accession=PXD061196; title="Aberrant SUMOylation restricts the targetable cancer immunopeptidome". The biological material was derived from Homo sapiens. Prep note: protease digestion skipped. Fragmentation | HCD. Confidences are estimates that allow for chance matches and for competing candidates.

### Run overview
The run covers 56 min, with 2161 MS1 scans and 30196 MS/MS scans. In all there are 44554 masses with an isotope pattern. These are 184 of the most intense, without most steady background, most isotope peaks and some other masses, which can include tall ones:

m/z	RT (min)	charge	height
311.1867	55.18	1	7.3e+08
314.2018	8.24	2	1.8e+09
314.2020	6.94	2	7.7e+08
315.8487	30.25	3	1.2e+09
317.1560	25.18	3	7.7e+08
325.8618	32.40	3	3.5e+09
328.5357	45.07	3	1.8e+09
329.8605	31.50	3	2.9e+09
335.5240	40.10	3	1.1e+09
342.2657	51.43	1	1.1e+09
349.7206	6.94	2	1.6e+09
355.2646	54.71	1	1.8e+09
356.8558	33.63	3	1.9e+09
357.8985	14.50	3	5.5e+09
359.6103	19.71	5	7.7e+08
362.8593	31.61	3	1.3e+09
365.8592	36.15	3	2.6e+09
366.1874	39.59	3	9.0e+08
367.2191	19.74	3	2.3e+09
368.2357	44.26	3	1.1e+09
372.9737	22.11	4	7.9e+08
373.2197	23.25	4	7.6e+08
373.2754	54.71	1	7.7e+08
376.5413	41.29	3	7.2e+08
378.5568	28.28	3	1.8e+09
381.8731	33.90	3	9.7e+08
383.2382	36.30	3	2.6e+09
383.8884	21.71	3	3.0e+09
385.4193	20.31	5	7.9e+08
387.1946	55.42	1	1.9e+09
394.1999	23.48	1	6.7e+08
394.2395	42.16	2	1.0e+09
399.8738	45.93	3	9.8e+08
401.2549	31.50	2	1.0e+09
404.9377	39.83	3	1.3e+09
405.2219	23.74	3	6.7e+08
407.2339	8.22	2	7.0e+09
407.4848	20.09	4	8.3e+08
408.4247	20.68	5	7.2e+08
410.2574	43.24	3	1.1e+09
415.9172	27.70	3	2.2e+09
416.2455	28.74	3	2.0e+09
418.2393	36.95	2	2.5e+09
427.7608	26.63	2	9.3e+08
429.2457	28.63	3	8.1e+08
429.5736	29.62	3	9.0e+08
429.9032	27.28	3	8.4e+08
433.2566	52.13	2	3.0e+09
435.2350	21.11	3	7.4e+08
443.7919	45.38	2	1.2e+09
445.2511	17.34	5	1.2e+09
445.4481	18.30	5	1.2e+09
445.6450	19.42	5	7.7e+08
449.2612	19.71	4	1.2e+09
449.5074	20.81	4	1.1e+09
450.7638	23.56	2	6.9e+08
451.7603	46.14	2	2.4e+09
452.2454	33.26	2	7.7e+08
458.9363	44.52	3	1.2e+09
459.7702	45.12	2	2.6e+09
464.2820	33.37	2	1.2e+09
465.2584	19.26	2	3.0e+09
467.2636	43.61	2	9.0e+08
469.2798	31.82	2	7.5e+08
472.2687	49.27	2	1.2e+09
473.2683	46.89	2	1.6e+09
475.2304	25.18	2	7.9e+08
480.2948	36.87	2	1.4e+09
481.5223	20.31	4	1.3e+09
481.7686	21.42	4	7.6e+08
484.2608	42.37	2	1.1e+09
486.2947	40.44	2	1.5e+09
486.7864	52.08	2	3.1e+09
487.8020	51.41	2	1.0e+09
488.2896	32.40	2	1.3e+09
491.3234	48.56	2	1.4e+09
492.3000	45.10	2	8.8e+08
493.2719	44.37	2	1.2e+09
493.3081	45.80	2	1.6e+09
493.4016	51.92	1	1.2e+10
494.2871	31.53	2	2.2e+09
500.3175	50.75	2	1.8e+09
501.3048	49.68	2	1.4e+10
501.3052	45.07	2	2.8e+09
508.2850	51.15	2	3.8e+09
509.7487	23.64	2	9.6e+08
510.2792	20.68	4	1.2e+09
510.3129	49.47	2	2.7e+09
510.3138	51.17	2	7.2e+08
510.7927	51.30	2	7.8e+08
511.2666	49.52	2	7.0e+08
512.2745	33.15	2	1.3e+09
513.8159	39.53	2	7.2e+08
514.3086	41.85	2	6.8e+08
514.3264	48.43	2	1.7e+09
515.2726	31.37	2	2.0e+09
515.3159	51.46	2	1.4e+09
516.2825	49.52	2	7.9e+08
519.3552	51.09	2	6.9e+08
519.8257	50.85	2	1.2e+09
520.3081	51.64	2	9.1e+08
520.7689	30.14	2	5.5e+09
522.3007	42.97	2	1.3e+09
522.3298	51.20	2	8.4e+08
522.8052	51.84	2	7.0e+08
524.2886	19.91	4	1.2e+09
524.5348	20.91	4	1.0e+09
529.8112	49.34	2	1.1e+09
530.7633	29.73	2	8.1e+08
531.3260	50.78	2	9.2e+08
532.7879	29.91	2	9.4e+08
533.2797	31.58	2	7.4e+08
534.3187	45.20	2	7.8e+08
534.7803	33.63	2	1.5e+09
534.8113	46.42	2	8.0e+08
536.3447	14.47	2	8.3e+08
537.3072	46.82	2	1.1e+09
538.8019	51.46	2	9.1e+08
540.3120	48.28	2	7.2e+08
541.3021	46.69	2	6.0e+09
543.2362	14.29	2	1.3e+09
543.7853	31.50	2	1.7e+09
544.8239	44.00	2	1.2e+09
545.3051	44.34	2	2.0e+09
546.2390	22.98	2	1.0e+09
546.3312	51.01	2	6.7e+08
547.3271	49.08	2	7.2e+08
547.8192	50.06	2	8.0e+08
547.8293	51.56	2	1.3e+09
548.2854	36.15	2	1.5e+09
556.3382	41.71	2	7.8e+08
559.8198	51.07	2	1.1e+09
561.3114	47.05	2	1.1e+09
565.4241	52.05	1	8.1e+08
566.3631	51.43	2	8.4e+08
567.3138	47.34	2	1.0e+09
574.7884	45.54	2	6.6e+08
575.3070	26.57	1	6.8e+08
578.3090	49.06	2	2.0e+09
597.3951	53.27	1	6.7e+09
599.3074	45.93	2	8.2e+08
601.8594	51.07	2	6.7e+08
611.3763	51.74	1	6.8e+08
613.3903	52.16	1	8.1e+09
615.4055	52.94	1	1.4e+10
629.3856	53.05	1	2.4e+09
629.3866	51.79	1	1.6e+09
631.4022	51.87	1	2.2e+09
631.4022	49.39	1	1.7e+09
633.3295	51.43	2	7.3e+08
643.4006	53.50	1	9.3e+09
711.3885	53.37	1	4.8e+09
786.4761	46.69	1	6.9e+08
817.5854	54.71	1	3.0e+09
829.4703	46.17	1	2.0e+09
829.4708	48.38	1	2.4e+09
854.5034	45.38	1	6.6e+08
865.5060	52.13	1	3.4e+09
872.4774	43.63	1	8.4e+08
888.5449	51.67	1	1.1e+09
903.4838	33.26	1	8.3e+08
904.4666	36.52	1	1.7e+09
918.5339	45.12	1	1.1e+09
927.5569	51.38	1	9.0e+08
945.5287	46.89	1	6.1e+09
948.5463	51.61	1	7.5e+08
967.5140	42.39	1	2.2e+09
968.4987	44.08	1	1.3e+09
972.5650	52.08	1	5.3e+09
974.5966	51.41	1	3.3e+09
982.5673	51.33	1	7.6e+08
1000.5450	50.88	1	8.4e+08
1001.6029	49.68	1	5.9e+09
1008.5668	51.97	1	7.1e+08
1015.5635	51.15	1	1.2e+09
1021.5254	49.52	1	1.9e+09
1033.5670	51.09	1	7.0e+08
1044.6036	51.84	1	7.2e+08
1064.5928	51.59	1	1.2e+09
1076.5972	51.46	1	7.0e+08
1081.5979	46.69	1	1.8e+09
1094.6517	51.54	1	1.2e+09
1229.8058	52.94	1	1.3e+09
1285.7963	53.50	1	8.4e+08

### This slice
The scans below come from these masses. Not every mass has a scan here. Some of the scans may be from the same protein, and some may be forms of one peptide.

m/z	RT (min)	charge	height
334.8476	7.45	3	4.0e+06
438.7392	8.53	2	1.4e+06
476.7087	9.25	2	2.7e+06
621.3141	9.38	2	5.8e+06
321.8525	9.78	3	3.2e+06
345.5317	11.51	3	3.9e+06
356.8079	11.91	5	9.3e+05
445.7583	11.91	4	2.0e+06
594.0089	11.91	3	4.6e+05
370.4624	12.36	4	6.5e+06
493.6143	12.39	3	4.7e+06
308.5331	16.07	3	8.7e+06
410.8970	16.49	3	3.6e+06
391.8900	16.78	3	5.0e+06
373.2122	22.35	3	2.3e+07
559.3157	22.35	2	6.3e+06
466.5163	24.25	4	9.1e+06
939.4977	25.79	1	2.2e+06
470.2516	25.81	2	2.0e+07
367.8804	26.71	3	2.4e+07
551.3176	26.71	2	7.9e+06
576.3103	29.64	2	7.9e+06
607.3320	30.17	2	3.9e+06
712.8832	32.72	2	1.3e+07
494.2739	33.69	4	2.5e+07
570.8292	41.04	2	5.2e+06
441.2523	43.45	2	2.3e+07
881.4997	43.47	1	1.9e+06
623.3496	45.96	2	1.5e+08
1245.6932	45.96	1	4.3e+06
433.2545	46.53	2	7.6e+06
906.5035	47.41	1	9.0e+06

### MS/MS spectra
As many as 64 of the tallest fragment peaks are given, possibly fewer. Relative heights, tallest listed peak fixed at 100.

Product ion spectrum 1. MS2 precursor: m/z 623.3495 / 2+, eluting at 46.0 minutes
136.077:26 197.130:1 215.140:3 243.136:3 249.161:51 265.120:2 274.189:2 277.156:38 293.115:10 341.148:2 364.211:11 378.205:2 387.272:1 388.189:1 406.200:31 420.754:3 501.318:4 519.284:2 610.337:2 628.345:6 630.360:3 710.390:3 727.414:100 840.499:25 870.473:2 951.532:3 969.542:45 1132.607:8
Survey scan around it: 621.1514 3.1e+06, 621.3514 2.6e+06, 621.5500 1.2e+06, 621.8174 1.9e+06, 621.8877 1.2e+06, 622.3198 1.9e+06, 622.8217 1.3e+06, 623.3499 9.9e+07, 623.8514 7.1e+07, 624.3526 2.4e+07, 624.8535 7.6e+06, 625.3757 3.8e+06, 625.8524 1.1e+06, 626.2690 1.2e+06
Interpretation: LYELPENIRV, probability 0.99
Ion assignments: 136.077 Y immonium | 215.140 internal EL-CO | 243.136 internal EL | 249.161 a2 | 265.120 internal YE-CO | 274.189 y2 | 277.156 b2 | 293.115 internal YE | 341.148 internal PEN | 364.211 y6^2+ | 378.205 a3 | 387.272 y3 | 388.189 b3-H2O | 406.200 b3 | 420.754 y7^2+ | 501.318 y4 | 519.284 b4 | 610.337 internal PENIR | 630.360 y5 | 710.390 y6-NH3 | 727.414 y6 | 840.499 y7 | 951.532 y8-H2O | 969.542 y8 | 1132.607 y9

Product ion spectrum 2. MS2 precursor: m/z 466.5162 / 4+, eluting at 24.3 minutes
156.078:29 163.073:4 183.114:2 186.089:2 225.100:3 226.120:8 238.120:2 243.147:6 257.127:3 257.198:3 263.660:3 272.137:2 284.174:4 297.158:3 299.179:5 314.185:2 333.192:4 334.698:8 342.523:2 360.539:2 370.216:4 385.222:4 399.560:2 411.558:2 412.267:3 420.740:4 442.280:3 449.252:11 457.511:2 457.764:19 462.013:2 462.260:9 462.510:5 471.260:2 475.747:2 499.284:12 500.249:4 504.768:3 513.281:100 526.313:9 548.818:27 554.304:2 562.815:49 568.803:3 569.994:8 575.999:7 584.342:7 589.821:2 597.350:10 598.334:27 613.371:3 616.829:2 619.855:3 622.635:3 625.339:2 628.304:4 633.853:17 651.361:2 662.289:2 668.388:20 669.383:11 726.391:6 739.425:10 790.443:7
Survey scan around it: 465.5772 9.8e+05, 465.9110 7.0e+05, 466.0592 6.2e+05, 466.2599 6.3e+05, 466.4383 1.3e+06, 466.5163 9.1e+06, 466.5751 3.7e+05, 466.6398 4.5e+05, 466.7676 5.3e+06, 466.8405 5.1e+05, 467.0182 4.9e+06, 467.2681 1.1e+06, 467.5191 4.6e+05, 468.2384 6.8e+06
Interpretation: RDLDRIAGQVAAANKKH, probability 0.99
Ion assignments: 156.078 y1 | 186.089 internal GQ | 243.147 internal NK | 257.127 internal AGQ | 257.198 internal KK | 263.660 y4^2+ | 272.137 b2 | 284.174 y2 | 299.179 y5^2+ | 314.185 internal ANK | 334.698 y6^2+ | 342.523 b9^3+ | 370.216 y7^2+ | 385.222 b3 | 412.267 y3 | 420.740 b7^2+ | 442.280 internal ANKK | 449.252 b8^2+ | 462.013 p-H2O^4+ | 462.260 p-NH3^4+ | 462.510 p-NH3^4+ isotope | 500.249 b4 | 504.768 b9-NH3^2+ | 513.281 b9^2+ | 526.313 y4 | 554.304 b10-NH3^2+ | 562.815 b10^2+ | 569.994 b16^3+ | 589.821 b11-NH3^2+ | 597.350 y5 | 598.334 b11^2+ | 625.339 b12-NH3^2+ | 633.853 b12^2+ | 651.361 y6-NH3 | 668.388 y6 | 726.391 b14^2+ | 739.425 y7 | 790.443 b15^2+

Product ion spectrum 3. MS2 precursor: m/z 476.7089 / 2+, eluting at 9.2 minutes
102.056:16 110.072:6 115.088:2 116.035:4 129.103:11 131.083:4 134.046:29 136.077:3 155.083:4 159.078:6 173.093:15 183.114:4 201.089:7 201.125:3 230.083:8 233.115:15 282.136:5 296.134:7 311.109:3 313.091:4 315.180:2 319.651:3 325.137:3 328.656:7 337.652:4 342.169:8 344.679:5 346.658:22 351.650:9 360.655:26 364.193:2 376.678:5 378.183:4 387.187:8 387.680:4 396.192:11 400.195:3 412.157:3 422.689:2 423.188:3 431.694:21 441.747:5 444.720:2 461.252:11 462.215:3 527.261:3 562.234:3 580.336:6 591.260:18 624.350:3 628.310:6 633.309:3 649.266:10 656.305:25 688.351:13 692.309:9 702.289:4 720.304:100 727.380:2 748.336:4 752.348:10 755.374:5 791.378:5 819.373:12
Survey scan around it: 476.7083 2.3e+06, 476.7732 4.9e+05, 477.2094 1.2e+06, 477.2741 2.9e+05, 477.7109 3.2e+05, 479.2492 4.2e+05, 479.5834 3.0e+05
Interpretation: unidentified

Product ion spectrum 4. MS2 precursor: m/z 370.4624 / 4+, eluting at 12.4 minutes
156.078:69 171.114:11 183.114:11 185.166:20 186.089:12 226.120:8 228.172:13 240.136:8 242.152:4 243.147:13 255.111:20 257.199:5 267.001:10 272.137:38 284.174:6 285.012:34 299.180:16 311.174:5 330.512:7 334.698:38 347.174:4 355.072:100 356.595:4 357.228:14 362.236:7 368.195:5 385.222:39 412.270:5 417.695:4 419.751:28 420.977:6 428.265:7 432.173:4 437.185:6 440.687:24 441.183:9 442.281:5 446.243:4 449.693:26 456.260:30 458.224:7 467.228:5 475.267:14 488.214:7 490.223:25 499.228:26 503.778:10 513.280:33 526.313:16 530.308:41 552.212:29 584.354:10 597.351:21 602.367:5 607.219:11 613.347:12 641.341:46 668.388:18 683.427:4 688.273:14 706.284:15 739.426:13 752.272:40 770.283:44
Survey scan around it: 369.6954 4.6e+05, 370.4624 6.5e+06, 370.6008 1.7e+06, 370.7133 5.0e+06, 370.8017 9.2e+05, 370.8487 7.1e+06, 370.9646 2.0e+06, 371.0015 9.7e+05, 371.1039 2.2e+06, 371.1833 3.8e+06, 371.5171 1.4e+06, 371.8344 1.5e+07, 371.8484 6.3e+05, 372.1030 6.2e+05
Against scan 2, the neutral mass is about 384.22 Da lighter. The peaks in common include scan 2's y2, y3, y4, y5, y5^2+, y6, y6^2+ and y7.
Interpretation: DRIAGQVAAANKKH, probability 0.99
Ion assignments: 156.078 y1 | 171.114 internal VA | 186.089 internal GQ | 242.152 internal IAG | 243.147 internal NK | 255.111 b2-NH3 | 257.199 internal KK | 272.137 b2 | 284.174 y2 | 299.180 y5^2+ | 334.698 y6^2+ | 357.228 a3 | 368.195 b3-NH3 | 385.222 b3 | 412.270 y3 | 419.751 y8^2+ | 428.265 a4 | 442.281 internal ANKK | 456.260 b4 | 475.267 y9-NH3^2+ | 503.778 y10-NH3^2+ | 513.280 b5 | 526.313 y4 | 597.351 y5 | 613.347 a6 | 641.341 b6 | 668.388 y6 | 739.426 y7

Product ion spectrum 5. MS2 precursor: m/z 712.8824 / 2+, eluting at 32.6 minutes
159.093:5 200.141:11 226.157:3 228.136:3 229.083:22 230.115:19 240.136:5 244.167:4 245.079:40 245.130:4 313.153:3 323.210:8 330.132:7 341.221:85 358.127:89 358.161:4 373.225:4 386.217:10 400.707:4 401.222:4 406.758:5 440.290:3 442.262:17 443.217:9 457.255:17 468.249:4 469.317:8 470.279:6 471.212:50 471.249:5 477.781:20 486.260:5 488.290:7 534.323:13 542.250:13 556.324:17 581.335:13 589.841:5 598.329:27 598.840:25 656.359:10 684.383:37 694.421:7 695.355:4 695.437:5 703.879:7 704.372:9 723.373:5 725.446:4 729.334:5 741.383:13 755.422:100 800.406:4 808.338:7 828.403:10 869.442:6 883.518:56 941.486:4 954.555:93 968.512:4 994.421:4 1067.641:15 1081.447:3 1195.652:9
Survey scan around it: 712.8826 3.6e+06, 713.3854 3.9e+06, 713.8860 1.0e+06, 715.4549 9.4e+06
Interpretation: (+42.01)-ADEIAKAQVARPGG, probability 0.99
Ion assignments: 200.141 internal AK | 228.136 internal QV | 229.083 b2 | 230.115 y3 | 245.079 internal DE | 330.132 a3 | 358.127 b3 | 358.161 internal DEI | 386.217 y4 | 442.262 y9^2+ | 443.217 a4 | 457.255 y5 | 471.212 b4 | 477.781 y10^2+ | 534.323 y11^2+ | 542.250 b5 | 556.324 y6 | 589.841 y12-H2O^2+ | 598.329 b11^2+ | 598.840 y12^2+ | 656.359 y13^2+ | 684.383 y7 | 703.879 p-H2O^2+ | 704.372 p-NH3^2+ | 723.373 b7-H2O | 741.383 b7 | 755.422 y8 | 869.442 b8 | 883.518 y9 | 954.555 y10 | 968.512 b9 | 1067.641 y11 | 1195.652 b11

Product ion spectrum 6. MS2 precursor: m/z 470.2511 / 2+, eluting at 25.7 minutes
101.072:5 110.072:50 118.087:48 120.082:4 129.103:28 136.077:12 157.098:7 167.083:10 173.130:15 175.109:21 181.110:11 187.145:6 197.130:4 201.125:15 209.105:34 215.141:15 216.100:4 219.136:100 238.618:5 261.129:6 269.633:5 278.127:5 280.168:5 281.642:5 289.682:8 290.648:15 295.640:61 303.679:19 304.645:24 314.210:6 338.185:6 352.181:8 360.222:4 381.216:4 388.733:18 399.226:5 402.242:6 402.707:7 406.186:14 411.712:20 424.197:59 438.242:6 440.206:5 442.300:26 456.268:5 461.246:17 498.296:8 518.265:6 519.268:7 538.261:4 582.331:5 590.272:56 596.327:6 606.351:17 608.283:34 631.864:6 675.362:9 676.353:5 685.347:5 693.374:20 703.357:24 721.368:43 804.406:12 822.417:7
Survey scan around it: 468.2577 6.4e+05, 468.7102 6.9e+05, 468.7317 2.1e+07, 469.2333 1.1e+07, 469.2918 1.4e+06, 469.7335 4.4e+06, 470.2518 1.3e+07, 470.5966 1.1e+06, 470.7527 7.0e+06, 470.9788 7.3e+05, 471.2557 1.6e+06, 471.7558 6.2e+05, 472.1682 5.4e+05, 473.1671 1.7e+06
Interpretation: HASQPSLTV, probability 0.95
Ion assignments: 101.072 Q immonium | 110.072 H immonium | 118.087 y1 | 181.110 a2 | 187.145 internal LT-CO | 197.130 internal LT-H2O | 201.125 y2-H2O | 209.105 b2 | 215.141 internal LT | 216.100 internal SQ | 219.136 y2 | 261.129 b5^2+ | 278.127 b3-H2O | 295.640 b6-H2O^2+ | 304.645 b6^2+ | 314.210 y3-H2O | 352.181 b7-H2O^2+ | 399.226 internal PSLT | 402.707 b8-H2O^2+ | 406.186 b4-H2O | 411.712 b8^2+ | 424.197 b4 | 461.246 p-H2O^2+ | 498.296 y5-H2O | 590.272 b6-H2O | 608.283 b6 | 693.374 a7 | 703.357 b7-H2O | 721.368 b7 | 804.406 b8-H2O | 822.417 b8

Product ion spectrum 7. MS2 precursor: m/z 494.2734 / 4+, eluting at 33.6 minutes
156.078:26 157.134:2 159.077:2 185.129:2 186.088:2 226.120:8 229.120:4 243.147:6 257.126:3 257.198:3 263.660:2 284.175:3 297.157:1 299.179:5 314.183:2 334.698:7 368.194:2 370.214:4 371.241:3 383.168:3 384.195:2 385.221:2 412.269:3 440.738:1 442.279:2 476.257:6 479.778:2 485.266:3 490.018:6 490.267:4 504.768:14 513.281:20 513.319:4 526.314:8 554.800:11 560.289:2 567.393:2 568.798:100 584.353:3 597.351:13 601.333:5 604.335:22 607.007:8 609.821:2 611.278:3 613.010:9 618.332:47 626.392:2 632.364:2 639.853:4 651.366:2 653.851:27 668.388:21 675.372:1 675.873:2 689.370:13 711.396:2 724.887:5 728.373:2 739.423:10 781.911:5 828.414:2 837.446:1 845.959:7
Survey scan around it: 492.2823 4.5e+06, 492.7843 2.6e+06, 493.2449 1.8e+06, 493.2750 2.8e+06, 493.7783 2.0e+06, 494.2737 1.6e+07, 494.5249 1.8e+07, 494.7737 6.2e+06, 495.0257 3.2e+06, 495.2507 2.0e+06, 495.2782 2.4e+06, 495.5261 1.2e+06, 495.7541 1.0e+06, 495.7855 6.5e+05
Against scan 2, the neutral mass is about 111.03 Da heavier. The peaks in common include scan 2's y4, y4^2+, y5, y5^2+, y6, y6^2+, y7 and y7^2+. Shifted by that mass, divided by the ion's charge: that scan's b2 to 383.168 (b3 here), b4 to 611.278 (b5 here), b7^2+ to 476.257 (b8^2+ here), b8^2+ to 504.768 (b9^2+ here), b9^2+ to 568.798 (b10^2+ here).
Interpretation: (-17.03)-QRDLDRIAGQVAAANKKH, probability 0.99
Ion assignments: 156.078 y1 | 157.134 internal IA-CO | 185.129 internal IA | 186.088 internal GQ | 229.120 internal DL | 243.147 internal NK | 257.126 internal AGQ | 257.198 internal KK | 263.660 y4^2+ | 284.175 y2 | 299.179 y5^2+ | 314.183 internal ANK | 334.698 y6^2+ | 370.214 y7^2+ | 371.241 internal NKK | 383.168 b3 | 384.195 b6^2+ | 385.221 internal RDL | 412.269 y3 | 440.738 b7^2+ | 442.279 internal ANKK | 476.257 b8^2+ | 490.018 p-NH3^4+ | 490.267 p-NH3^4+ isotope | 504.768 b9^2+ | 526.314 y4 | 560.289 b10-NH3^2+ | 568.798 b10^2+ | 597.351 y5 | 607.007 b17^3+ | 609.821 b11-NH3^2+ | 611.278 b5 | 618.332 b11^2+ | 651.366 y6-NH3 | 653.851 b12^2+ | 668.388 y6 | 689.370 b13^2+ | 724.887 b14^2+ | 739.423 y7 | 781.911 b15^2+ | 837.446 b16-NH3^2+ | 845.959 b16^2+

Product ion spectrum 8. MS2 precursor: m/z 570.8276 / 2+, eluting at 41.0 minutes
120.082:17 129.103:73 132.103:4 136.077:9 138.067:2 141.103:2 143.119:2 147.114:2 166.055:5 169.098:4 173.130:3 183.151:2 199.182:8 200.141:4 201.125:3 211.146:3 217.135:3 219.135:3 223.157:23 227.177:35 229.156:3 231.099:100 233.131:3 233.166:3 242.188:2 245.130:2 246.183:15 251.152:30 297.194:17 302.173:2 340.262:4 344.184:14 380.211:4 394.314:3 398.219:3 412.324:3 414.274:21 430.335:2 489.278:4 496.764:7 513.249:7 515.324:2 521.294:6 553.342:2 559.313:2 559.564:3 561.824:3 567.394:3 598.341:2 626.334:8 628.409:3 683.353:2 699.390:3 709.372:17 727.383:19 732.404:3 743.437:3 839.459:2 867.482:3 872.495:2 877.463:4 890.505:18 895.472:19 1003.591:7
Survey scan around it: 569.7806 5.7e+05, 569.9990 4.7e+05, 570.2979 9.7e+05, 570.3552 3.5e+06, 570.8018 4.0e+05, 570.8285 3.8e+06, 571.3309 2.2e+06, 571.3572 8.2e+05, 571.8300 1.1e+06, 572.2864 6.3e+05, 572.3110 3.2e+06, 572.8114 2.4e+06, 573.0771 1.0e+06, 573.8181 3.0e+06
Interpretation: HLFDLTPAKV, probability 0.99
Ion assignments: 120.082 F immonium | 223.157 a2 | 229.156 y2-NH3 | 246.183 y2 | 251.152 b2 | 297.194 internal PAK | 380.211 b3-H2O | 398.219 b3 | 414.274 y4 | 489.278 internal LFDL | 513.249 b4 | 515.324 y5 | 561.824 p-H2O^2+ | 598.341 a5 | 626.334 b5 | 628.409 y6 | 699.390 a6 | 709.372 b6-H2O | 727.383 b6 | 743.437 y7 | 867.482 a8 | 872.495 y8-H2O | 877.463 b8-H2O | 890.505 y8 | 895.472 b8 | 1003.591 y9

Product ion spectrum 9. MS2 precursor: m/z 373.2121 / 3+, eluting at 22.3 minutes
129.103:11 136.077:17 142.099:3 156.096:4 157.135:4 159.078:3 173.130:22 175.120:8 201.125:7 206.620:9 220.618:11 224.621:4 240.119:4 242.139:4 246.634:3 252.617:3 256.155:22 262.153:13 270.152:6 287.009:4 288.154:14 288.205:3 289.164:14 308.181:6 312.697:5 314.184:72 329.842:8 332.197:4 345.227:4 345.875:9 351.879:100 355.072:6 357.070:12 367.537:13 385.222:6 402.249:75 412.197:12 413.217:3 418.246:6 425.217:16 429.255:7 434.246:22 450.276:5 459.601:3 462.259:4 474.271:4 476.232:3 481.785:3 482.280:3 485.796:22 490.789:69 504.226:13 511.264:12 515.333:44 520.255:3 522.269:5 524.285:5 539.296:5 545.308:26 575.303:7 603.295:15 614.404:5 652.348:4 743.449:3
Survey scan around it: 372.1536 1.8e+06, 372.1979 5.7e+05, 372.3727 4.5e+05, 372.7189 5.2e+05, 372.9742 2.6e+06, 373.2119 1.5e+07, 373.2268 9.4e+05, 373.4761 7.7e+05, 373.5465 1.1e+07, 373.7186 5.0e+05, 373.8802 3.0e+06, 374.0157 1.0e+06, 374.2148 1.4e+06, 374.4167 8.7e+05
Interpretation: M(+15.99)AREVINRI, probability 0.99
Ion assignments: 252.617 b4^2+ | 288.205 y2 | 351.879 p-CH4SO^3+ | 367.537 p-NH3^3+ | 385.222 y3-NH3 | 402.249 y3 | 450.276 y7^2+ | 476.232 a4 | 485.796 y8^2+ | 504.226 b4 | 515.333 y4 | 539.296 b5-CH4SO | 575.303 a5 | 603.295 b5 | 614.404 y5 | 743.449 y6

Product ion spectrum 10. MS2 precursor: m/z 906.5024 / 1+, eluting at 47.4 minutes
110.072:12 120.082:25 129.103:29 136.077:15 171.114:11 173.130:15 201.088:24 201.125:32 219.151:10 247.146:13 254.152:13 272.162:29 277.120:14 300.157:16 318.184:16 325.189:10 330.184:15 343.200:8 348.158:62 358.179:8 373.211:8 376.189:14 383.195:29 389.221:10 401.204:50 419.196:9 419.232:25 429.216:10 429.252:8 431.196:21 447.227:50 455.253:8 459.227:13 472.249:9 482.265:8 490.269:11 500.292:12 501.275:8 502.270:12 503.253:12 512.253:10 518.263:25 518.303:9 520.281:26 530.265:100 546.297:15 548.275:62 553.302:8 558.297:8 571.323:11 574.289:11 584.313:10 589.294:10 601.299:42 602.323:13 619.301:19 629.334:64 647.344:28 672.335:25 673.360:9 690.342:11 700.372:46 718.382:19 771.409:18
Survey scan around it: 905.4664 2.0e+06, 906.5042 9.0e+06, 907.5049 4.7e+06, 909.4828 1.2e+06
Interpretation: TVAEFVAAV, probability 0.99
Ion assignments: 120.082 F immonium | 171.114 y2-H2O | 173.130 a2 | 201.125 b2 | 272.162 b3 | 300.157 internal VAE | 318.184 internal FVA | 348.158 internal AEF | 358.179 internal EFV-H2O | 373.211 a4 | 376.189 internal EFV | 383.195 b4-H2O | 389.221 internal FVAA | 401.204 b4 | 447.227 internal VAEF | 520.281 a5 | 530.265 b5-H2O | 548.275 b5 | 629.334 b6-H2O | 647.344 b6 | 700.372 b7-H2O | 718.382 b7 | 771.409 b8-H2O

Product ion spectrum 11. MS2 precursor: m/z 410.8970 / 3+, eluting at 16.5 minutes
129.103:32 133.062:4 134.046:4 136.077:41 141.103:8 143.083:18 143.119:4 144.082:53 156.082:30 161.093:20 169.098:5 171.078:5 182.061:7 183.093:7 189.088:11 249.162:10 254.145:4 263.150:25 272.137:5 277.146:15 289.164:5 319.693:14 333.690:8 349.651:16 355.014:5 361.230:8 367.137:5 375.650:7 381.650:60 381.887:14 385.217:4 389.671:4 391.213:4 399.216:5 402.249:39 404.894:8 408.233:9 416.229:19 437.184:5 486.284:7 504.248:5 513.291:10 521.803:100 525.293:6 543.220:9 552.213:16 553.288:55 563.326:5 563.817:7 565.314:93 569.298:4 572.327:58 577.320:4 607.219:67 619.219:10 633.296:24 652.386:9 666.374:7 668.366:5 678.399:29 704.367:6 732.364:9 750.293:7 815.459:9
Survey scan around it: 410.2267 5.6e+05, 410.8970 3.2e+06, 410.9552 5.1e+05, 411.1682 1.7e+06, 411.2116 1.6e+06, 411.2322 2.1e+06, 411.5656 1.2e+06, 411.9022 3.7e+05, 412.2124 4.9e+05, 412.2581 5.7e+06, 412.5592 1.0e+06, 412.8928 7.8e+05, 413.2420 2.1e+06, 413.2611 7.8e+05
Interpretation: STARHLYLRGG, probability 0.99
Ion assignments: 133.062 y2 | 136.077 Y immonium | 161.093 a2 | 171.078 b2-H2O | 189.088 b2 | 272.137 y3-NH3 | 277.146 b5^2+ | 289.164 y3 | 333.690 b6^2+ | 381.887 y10^3+ | 402.249 y4 | 404.894 p-H2O^3+ | 408.233 y7^2+ | 416.229 b4 | 486.284 y8^2+ | 513.291 y9-NH3^2+ | 521.803 y9^2+ | 525.293 a5 | 553.288 b5 | 563.326 y10-H2O^2+ | 563.817 y10-NH3^2+ | 565.314 y5 | 572.327 y10^2+ | 666.374 b6 | 678.399 y6 | 815.459 y7

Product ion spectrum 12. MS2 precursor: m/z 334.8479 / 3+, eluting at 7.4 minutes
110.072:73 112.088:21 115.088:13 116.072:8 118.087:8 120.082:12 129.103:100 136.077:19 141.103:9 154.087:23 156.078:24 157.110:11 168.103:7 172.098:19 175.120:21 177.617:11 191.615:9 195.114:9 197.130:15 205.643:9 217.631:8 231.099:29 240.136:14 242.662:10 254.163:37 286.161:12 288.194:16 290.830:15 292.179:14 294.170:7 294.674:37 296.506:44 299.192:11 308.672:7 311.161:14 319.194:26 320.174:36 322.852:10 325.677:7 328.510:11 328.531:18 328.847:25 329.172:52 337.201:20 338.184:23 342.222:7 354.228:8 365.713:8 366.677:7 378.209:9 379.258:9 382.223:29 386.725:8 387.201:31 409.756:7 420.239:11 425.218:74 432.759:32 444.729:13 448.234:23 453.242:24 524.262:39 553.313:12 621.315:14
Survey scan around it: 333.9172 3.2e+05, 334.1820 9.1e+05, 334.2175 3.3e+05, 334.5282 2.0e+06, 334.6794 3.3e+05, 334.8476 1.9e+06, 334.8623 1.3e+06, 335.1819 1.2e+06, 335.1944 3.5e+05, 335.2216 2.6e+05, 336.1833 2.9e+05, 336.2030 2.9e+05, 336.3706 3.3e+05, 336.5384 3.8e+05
Interpretation: PRQPHRPD, probability 0.99
Ion assignments: 110.072 H immonium | 112.088 R-NH3 immonium | 191.615 b3^2+ | 231.099 y2 | 254.163 b2 | 308.672 b5^2+ | 311.161 y5^2+ | 328.847 p-H2O^3+ | 329.172 p-NH3^3+ | 354.228 a3 | 366.677 y6-NH3^2+ | 378.209 b6-NH3^2+ | 382.223 b3 | 386.725 b6^2+ | 387.201 y3 | 444.729 y7-NH3^2+ | 453.242 y7^2+ | 524.262 y4 | 621.315 y5

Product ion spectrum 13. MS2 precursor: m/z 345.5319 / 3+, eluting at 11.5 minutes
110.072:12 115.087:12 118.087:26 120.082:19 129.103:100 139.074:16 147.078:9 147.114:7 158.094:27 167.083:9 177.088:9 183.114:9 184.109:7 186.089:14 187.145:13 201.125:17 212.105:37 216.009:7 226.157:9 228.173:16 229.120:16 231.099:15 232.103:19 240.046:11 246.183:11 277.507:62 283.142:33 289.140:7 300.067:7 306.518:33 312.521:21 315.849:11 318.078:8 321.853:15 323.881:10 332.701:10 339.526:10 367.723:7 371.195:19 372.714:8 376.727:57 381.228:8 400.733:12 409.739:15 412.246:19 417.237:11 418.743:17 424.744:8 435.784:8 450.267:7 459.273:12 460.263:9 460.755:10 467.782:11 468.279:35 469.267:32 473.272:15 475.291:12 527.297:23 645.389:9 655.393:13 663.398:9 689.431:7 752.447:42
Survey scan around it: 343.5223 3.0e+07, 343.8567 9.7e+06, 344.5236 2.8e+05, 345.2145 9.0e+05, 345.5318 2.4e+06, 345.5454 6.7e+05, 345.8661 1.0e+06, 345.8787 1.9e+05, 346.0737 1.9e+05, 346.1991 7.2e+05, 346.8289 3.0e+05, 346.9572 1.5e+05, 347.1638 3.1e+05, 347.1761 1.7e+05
Interpretation: PNAPKRPPSA, probability 0.99
Ion assignments: 177.088 y2 | 184.109 a2 | 212.105 b2 | 283.142 b3 | 332.701 b6^2+ | 339.526 p-H2O^3+ | 367.723 y7-H2O^2+ | 371.195 y4 | 372.714 b7-NH3^2+ | 376.727 y7^2+ | 381.228 b7^2+ | 412.246 y8^2+ | 460.263 y9-H2O^2+ | 460.755 y9-NH3^2+ | 469.267 y9^2+ | 473.272 b9^2+ | 527.297 y5 | 655.393 y6 | 663.398 internal PKRPPS | 752.447 y7

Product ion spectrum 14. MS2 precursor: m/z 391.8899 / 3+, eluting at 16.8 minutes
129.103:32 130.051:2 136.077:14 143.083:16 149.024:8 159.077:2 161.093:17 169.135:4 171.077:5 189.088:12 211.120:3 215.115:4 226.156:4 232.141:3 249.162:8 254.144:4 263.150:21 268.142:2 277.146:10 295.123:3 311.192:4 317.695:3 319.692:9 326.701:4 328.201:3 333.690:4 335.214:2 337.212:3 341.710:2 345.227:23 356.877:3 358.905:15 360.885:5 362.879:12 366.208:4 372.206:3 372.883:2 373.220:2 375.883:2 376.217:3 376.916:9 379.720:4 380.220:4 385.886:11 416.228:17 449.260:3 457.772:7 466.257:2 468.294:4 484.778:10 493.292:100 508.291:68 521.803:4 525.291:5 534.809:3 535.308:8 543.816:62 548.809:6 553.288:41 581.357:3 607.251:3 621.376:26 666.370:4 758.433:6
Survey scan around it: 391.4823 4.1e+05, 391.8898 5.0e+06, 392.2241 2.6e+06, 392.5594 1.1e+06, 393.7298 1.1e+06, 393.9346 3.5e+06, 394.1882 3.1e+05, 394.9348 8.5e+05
Relative to scan 11, this peptide measures about 57.02 Da lighter. Shared peaks include scan 11's b2, b4, b5, b5^2+, b6 and b6^2+. Moved by the same mass: that scan's y3 to 232.141 (y2 here), y4 to 345.227 (y3 here), y5 to 508.291 (y4 here), y6 to 621.376 (y5 here), y7 to 758.433 (y6 here).
Interpretation: STARHLYLRG, probability 0.99
Ion assignments: 136.077 Y immonium | 161.093 a2 | 171.077 b2-H2O | 189.088 b2 | 215.115 y2-NH3 | 232.141 y2 | 268.142 b5-H2O^2+ | 277.146 b5^2+ | 311.192 y5^2+ | 328.201 y3-NH3 | 333.690 b6^2+ | 345.227 y3 | 362.879 y9^3+ | 379.720 y6^2+ | 385.886 p-H2O^3+ | 416.228 b4 | 449.260 y7-NH3^2+ | 457.772 y7^2+ | 466.257 internal TARH | 484.778 y8-NH3^2+ | 493.292 y8^2+ | 508.291 y4 | 525.291 a5 | 534.809 y9-H2O^2+ | 543.816 y9^2+ | 553.288 b5 | 621.376 y5 | 666.370 b6 | 758.433 y6

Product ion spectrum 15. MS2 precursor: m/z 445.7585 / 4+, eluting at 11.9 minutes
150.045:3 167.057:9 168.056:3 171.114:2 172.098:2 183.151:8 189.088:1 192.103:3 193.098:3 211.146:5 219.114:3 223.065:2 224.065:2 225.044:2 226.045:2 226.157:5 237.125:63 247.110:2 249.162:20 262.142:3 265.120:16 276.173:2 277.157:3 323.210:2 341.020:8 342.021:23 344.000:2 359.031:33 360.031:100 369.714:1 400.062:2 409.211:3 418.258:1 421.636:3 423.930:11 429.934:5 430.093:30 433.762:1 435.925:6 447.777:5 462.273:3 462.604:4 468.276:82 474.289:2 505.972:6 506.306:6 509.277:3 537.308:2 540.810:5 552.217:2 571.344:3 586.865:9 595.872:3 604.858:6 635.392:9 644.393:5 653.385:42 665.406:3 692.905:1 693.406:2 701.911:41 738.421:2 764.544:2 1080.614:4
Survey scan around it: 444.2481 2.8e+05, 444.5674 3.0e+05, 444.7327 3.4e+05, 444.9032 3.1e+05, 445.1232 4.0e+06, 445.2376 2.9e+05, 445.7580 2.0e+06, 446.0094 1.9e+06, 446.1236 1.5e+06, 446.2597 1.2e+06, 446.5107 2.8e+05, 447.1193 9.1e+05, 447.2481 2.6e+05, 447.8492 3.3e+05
Interpretation: TYIPPKGETKKKFKD, probability 0.99
Ion assignments: 183.151 internal IP-CO | 211.146 internal IP | 226.157 internal PK | 237.125 a2 | 247.110 b2-H2O | 249.162 internal YI-CO | 262.142 y2 | 265.120 b2 | 276.173 internal KF | 277.157 internal YI | 323.210 internal PPK | 409.211 y3 | 435.925 y11^3+ | 447.777 y7^2+ | 468.276 y12^3+ | 505.972 y13^3+ | 506.306 y13^3+ isotope | 509.277 internal PPKGE | 537.308 y4 | 540.810 y9^2+ | 604.858 y10^2+ | 653.385 y11^2+ | 665.406 y5 | 692.905 y12-H2O^2+ | 693.406 y12-H2O^2+ isotope | 701.911 y12^2+ | 1080.614 y9

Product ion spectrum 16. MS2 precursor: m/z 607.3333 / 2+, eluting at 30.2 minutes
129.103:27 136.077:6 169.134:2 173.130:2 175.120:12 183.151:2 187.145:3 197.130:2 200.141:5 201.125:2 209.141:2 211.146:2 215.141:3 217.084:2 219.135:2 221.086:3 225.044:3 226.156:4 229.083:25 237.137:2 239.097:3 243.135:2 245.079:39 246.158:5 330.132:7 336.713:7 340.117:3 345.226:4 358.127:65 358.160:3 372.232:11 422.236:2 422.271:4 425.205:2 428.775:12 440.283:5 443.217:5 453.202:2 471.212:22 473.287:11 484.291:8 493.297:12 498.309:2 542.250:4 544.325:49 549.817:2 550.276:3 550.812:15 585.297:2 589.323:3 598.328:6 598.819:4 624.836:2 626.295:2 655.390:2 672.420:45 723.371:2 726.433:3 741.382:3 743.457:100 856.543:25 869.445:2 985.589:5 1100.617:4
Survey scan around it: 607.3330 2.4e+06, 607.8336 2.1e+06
Compared with scan 5, this peptide measures about 211.10 Da lighter. Shared peaks include that scan's b2, b3, b4, b5, b7 and b8. Shifted by that mass: that scan's y4 to 175.120 (y1 here), y5 to 246.158 (y2 here), y6 to 345.226 (y3 here), y7 to 473.287 (y4 here), y8 to 544.325 (y5 here).
Interpretation: (+42.01)-ADEIAKAQVAR, probability 0.99
Ion assignments: 175.120 y1 | 200.141 internal AK | 215.141 internal EI-CO | 217.084 internal DE-CO | 229.083 b2 | 243.135 internal EI | 245.079 internal DE | 246.158 y2 | 330.132 a3 | 336.713 y6^2+ | 340.117 b3-H2O | 345.226 y3 | 358.127 b3 | 358.160 internal DEI | 372.232 y7^2+ | 428.775 y8^2+ | 443.217 a4 | 453.202 b4-H2O | 471.212 b4 | 473.287 y4 | 484.291 y9-H2O^2+ | 493.297 y9^2+ | 542.250 b5 | 544.325 y5 | 550.812 y10^2+ | 598.328 p-H2O^2+ | 598.819 p-NH3^2+ | 655.390 y6-NH3 | 672.420 y6 | 723.371 b7-H2O | 726.433 y7-NH3 | 741.382 b7 | 743.457 y7 | 856.543 y8 | 869.445 b8 | 985.589 y9 | 1100.617 y10

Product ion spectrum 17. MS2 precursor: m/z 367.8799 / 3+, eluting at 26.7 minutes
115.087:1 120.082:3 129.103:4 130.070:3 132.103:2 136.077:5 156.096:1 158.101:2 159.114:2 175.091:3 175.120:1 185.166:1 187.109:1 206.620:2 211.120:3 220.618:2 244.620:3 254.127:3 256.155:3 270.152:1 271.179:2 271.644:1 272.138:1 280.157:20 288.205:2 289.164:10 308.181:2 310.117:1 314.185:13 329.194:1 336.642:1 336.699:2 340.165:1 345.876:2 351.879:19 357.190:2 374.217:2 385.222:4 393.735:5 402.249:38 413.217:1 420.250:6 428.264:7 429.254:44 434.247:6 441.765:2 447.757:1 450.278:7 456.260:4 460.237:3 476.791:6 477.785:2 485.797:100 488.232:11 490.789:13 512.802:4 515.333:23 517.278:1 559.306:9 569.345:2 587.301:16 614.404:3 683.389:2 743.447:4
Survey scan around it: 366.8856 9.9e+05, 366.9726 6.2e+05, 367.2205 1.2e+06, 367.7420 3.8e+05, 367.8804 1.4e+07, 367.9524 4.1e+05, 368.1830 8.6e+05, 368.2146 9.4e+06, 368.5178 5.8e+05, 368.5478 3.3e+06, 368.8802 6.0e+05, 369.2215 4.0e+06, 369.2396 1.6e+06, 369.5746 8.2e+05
Compared with scan 9, the neutral mass is about 16.00 Da lighter. The peaks in common include scan 9's y2, y3, y4, y5, y6, y7^2+ and y8^2+. Moved by the same mass, divided by the ion's charge: scan 9's b4 to 488.232, b4^2+ to 244.620, b5 to 587.301.
Interpretation: MAREVINRI, probability 0.99
Ion assignments: 132.103 y1 | 175.091 a2 | 244.620 b4^2+ | 271.179 y2-NH3 | 288.205 y2 | 357.190 internal ARE | 385.222 y3-NH3 | 402.249 y3 | 441.765 y7-NH3^2+ | 450.278 y7^2+ | 456.260 internal AREV | 460.237 a4 | 476.791 y8-H2O^2+ | 485.797 y8^2+ | 488.232 b4 | 515.333 y4 | 559.306 a5 | 587.301 b5 | 614.404 y5 | 743.447 y6

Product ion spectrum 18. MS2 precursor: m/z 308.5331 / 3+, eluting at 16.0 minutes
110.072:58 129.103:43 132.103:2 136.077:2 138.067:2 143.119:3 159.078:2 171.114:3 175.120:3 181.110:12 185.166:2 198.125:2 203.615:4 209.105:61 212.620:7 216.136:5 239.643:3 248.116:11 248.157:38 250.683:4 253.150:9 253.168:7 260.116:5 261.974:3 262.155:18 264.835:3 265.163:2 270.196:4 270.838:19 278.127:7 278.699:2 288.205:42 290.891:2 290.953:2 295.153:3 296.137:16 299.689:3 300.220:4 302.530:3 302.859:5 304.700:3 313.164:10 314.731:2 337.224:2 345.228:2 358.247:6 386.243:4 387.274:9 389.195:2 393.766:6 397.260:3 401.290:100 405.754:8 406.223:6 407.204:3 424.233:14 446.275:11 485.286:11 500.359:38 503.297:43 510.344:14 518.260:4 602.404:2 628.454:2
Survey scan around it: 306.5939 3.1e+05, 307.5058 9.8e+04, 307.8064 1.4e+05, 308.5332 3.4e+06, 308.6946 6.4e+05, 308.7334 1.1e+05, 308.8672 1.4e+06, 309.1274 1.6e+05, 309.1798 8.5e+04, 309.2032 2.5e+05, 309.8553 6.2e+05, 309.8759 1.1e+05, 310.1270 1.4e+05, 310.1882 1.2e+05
Interpretation: HASKVLRI, probability 0.99
Ion assignments: 110.072 H immonium | 132.103 y1 | 159.078 internal AS | 181.110 a2 | 198.125 internal SK-H2O | 203.615 b4-H2O^2+ | 209.105 b2 | 212.620 b4^2+ | 216.136 internal SK | 250.683 y4^2+ | 253.150 b5-H2O^2+ | 262.155 b5^2+ | 270.196 y2-H2O | 278.127 b3-H2O | 288.205 y2 | 296.137 b3 | 302.530 p-H2O^3+ | 302.859 p-NH3^3+ | 314.731 y5^2+ | 358.247 y6^2+ | 386.243 internal ASKV | 393.766 y7^2+ | 401.290 y3 | 406.223 b4-H2O | 407.204 b4-NH3 | 424.233 b4 | 500.359 y4 | 628.454 y5

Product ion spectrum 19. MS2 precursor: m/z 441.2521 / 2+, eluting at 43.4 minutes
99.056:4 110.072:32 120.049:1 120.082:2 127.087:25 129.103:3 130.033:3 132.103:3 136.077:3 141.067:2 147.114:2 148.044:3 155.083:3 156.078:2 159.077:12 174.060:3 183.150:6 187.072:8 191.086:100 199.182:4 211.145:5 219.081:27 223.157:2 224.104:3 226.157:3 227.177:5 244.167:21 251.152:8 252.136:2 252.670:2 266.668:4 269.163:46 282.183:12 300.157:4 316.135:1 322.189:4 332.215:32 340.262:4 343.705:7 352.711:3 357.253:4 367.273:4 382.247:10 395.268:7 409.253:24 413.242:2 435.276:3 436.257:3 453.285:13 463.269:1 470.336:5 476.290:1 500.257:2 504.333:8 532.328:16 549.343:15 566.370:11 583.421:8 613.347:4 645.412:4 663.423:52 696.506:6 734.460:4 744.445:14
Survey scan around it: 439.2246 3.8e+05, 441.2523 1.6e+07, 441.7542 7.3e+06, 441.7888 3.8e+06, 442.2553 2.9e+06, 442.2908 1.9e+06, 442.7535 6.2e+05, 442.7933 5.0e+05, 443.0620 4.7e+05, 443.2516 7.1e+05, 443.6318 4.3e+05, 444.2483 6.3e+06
Interpretation: M(+15.99)APLALHL, probability 0.99
Ion assignments: 110.072 H immonium | 120.049 a1 | 132.103 y1 | 155.083 b2-CH4SO | 183.150 internal PL-CO | 191.086 a2 | 211.145 internal PL | 219.081 b2 | 251.152 y2-H2O | 252.136 b3-CH4SO | 269.163 y2 | 282.183 internal APL | 316.135 b3 | 322.189 internal ALH | 332.215 y6^2+ | 382.247 y3 | 395.268 internal PLAL | 409.253 p-CH4SO^2+ | 435.276 y4-H2O | 436.257 b5-CH4SO | 453.285 y4 | 500.257 b5 | 532.328 internal PLALH | 549.343 b6-CH4SO | 566.370 y5 | 613.347 b6 | 663.423 y6 | 734.460 y7

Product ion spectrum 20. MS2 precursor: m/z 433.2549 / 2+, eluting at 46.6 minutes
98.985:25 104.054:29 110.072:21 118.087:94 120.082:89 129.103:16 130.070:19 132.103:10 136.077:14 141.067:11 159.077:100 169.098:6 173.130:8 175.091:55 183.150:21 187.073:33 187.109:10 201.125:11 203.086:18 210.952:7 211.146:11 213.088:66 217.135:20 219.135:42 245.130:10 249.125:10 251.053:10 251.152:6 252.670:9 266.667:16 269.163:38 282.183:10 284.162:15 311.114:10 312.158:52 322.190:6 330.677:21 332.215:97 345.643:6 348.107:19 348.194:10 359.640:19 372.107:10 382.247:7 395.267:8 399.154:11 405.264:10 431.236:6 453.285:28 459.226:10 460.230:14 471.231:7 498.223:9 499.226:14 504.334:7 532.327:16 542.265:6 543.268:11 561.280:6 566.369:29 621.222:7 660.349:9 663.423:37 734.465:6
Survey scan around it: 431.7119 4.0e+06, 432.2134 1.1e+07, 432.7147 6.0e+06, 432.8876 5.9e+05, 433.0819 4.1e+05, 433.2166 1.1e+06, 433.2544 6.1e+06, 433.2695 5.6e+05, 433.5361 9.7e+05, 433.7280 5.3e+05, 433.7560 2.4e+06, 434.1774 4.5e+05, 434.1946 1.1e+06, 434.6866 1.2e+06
Relative to scan 19, this peptide measures about 15.99 Da lighter. Shared peaks include scan 19's y1, y2, y3, y4, y5, y6, y6^2+ and y7. Moved by the same mass: that scan's b2 to 203.086.
Interpretation: MAPLALHL, probability 0.99
Ion assignments: 104.054 M immonium | 110.072 H immonium | 132.103 y1 | 175.091 a2 | 203.086 b2 | 251.152 y2-H2O | 269.163 y2 | 282.183 internal APL | 322.190 internal ALH | 332.215 y6^2+ | 382.247 y3 | 395.267 internal PLAL | 453.285 y4 | 532.327 internal PLALH | 566.369 y5 | 663.423 y6 | 734.465 y7

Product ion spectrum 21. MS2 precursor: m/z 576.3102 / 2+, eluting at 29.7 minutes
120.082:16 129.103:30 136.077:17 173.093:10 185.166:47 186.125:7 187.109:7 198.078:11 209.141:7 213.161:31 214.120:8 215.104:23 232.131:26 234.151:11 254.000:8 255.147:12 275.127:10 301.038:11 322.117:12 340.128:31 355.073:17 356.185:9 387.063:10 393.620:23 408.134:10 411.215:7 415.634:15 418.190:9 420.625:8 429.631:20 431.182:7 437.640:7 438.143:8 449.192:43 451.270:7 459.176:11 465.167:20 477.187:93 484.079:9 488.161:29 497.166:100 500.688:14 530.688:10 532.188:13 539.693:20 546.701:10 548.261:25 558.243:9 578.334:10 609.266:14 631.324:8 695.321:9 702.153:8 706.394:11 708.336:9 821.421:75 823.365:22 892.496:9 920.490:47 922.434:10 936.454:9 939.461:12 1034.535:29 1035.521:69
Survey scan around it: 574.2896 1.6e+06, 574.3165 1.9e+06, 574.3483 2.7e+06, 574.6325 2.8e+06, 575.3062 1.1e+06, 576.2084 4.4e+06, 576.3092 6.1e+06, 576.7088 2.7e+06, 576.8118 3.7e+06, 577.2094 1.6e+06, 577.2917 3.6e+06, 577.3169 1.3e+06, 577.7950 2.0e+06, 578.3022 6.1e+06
Interpretation: VLVEHGADVNV, probability 0.99
Ion assignments: 185.166 a2 | 213.161 b2 | 214.120 y2-H2O | 215.104 y2-NH3 | 232.131 y2 | 411.215 b8^2+ | 578.334 b5 | 706.394 b7 | 821.421 b8 | 823.365 y8-NH3 | 892.496 a9 | 920.490 b9 | 922.434 y9-NH3 | 939.461 y9 | 1034.535 b10 | 1035.521 y10-NH3

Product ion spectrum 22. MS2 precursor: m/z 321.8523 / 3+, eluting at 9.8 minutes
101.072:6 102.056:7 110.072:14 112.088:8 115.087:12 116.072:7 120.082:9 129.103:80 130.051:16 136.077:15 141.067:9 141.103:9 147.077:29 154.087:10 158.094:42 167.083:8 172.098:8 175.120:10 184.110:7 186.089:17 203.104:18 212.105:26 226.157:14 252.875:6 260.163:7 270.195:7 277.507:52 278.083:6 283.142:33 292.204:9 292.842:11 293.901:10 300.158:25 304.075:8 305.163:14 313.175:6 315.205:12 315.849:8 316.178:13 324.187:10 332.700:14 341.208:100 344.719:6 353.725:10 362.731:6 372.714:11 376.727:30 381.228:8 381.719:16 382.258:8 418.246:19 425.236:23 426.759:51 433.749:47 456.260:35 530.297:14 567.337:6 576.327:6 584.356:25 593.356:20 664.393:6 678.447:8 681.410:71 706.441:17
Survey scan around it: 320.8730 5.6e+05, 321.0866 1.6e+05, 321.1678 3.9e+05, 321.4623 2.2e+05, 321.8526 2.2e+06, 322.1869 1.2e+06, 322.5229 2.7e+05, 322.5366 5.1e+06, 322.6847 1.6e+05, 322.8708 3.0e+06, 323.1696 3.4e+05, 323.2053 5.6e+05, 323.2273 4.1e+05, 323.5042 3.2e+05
Compared with scan 13, the neutral mass is about 71.04 Da lighter. The peaks in common include that scan's b2, b3, b6^2+ and b7^2+. Shifted by that mass, divided by the ion's charge: scan 13's y4 to 300.158 (y3 here), y5 to 456.260 (y4 here), y6 to 584.356 (y5 here), y7 to 681.410 (y6 here), y7^2+ to 341.208 (y6^2+ here).
Interpretation: PNAPKRPPS, probability 0.99
Ion assignments: 112.088 R-NH3 immonium | 158.094 internal NA-CO | 184.110 a2 | 186.089 internal NA | 203.104 y2 | 212.105 b2 | 226.157 internal PK | 283.142 b3 | 300.158 y3 | 315.849 p-H2O^3+ | 316.178 p-NH3^3+ | 324.187 b6-NH3^2+ | 332.700 b6^2+ | 341.208 y6^2+ | 372.714 b7-NH3^2+ | 376.727 y7^2+ | 381.228 b7^2+ | 382.258 internal PKR | 425.236 y8-NH3^2+ | 433.749 y8^2+ | 456.260 y4 | 584.356 y5 | 664.393 b6 | 681.410 y6

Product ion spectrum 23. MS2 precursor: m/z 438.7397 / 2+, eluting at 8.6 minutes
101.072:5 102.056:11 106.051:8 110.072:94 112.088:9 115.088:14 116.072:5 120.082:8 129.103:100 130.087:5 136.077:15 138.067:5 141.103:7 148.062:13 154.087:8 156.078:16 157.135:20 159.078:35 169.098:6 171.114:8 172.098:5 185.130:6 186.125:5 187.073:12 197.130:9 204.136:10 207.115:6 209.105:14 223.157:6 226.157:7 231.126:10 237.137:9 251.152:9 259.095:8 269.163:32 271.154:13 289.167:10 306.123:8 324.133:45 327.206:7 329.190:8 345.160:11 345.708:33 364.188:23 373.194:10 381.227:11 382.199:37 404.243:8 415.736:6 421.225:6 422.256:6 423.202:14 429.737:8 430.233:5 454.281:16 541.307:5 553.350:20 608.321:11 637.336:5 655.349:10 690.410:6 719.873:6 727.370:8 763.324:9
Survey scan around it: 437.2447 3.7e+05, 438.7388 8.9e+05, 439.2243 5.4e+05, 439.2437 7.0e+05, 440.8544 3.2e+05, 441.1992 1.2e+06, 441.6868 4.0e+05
Interpretation: DAHVGKHI, probability 0.98
Ion assignments: 110.072 H immonium | 159.078 a2 | 186.125 internal GK | 187.073 b2 | 209.105 internal AH | 237.137 internal HV | 251.152 y2-H2O | 269.163 y2 | 306.123 b3-H2O | 324.133 b3 | 345.708 y6^2+ | 364.188 b7-H2O^2+ | 373.194 b7^2+ | 381.227 y7^2+ | 422.256 internal HVGK | 423.202 b4 | 429.737 p-H2O^2+ | 454.281 y4 | 553.350 y5 | 608.321 b6 | 690.410 y6 | 727.370 b7-H2O

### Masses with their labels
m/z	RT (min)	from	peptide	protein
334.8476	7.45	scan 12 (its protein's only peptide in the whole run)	PRQPHRPD	ADI1 (rests on one peptide)
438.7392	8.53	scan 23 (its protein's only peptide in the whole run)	DAHVGKHI	ABCC2 (or a close relative) (rests on one peptide)
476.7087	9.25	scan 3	unlabelled	-
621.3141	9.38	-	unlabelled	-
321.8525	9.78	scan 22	PNAPKRPPS	HMGB1 (or a close relative)
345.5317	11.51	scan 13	PNAPKRPPSA	HMGB1 (or a close relative)
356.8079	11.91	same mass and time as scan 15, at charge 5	TYIPPKGETKKKFKD	HMGB1 (or a close relative)
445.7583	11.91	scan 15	TYIPPKGETKKKFKD	HMGB1 (or a close relative)
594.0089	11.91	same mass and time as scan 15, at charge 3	TYIPPKGETKKKFKD	HMGB1 (or a close relative)
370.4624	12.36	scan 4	DRIAGQVAAANKKH	RPS19
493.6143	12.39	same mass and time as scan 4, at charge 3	DRIAGQVAAANKKH	RPS19
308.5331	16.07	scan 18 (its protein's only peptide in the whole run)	HASKVLRI	IL18R1 (rests on one peptide)
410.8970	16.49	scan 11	STARHLYLRGG	RPS19
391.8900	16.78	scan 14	STARHLYLRG	RPS19
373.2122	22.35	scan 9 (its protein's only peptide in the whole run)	M(+15.99)AREVINRI	IARS1 (rests on one peptide)
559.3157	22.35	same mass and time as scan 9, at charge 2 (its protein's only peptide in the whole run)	M(+15.99)AREVINRI	IARS1 (rests on one peptide)
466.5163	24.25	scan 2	RDLDRIAGQVAAANKKH	RPS19
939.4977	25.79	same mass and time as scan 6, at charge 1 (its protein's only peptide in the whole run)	HASQPSLTV	SMAD2 (rests on one peptide)
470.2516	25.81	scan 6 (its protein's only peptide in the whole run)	HASQPSLTV	SMAD2 (rests on one peptide)
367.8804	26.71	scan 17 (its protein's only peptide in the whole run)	MAREVINRI	IARS1 (rests on one peptide)
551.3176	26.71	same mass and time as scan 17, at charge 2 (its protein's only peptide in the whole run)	MAREVINRI	IARS1 (rests on one peptide)
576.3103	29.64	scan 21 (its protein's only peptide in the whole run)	VLVEHGADVNV	CDKN2D (rests on one peptide)
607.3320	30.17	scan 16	(+42.01)-ADEIAKAQVAR	HINT1
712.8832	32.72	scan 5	(+42.01)-ADEIAKAQVARPGG	HINT1
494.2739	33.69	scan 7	(-17.03)-QRDLDRIAGQVAAANKKH	RPS19
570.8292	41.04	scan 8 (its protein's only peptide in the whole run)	HLFDLTPAKV	ITFG2 (rests on one peptide)
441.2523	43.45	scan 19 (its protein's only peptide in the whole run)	M(+15.99)APLALHL	IL4I1 (rests on one peptide)
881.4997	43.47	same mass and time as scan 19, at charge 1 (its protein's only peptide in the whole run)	M(+15.99)APLALHL	IL4I1 (rests on one peptide)
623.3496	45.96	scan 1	LYELPENIRV	C9orf78
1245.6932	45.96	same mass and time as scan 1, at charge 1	LYELPENIRV	C9orf78
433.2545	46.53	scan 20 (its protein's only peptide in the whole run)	MAPLALHL	IL4I1 (rests on one peptide)
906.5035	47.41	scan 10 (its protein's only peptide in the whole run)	TVAEFVAAV	MVD (rests on one peptide)

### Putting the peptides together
- Scans 2, 4, 7, 11 and 14: 5 peptides of Small ribosomal subunit protein eS19 (RPS19, P39019). These scans cover residues 59-69 and 128-145 of its 145 residues.
- Scans 5 and 16: 2 peptides of Adenosine 5'-monophosphoramidase HINT1 (HINT1, P49773). These scans cover residues 2-15 of its 126 residues.
- Scans 13, 15 and 22: 3 peptides of High mobility group protein B1 (HMGB1, P09429). These scans cover residues 77-101 of its 215 residues. Each could also come from a close relative.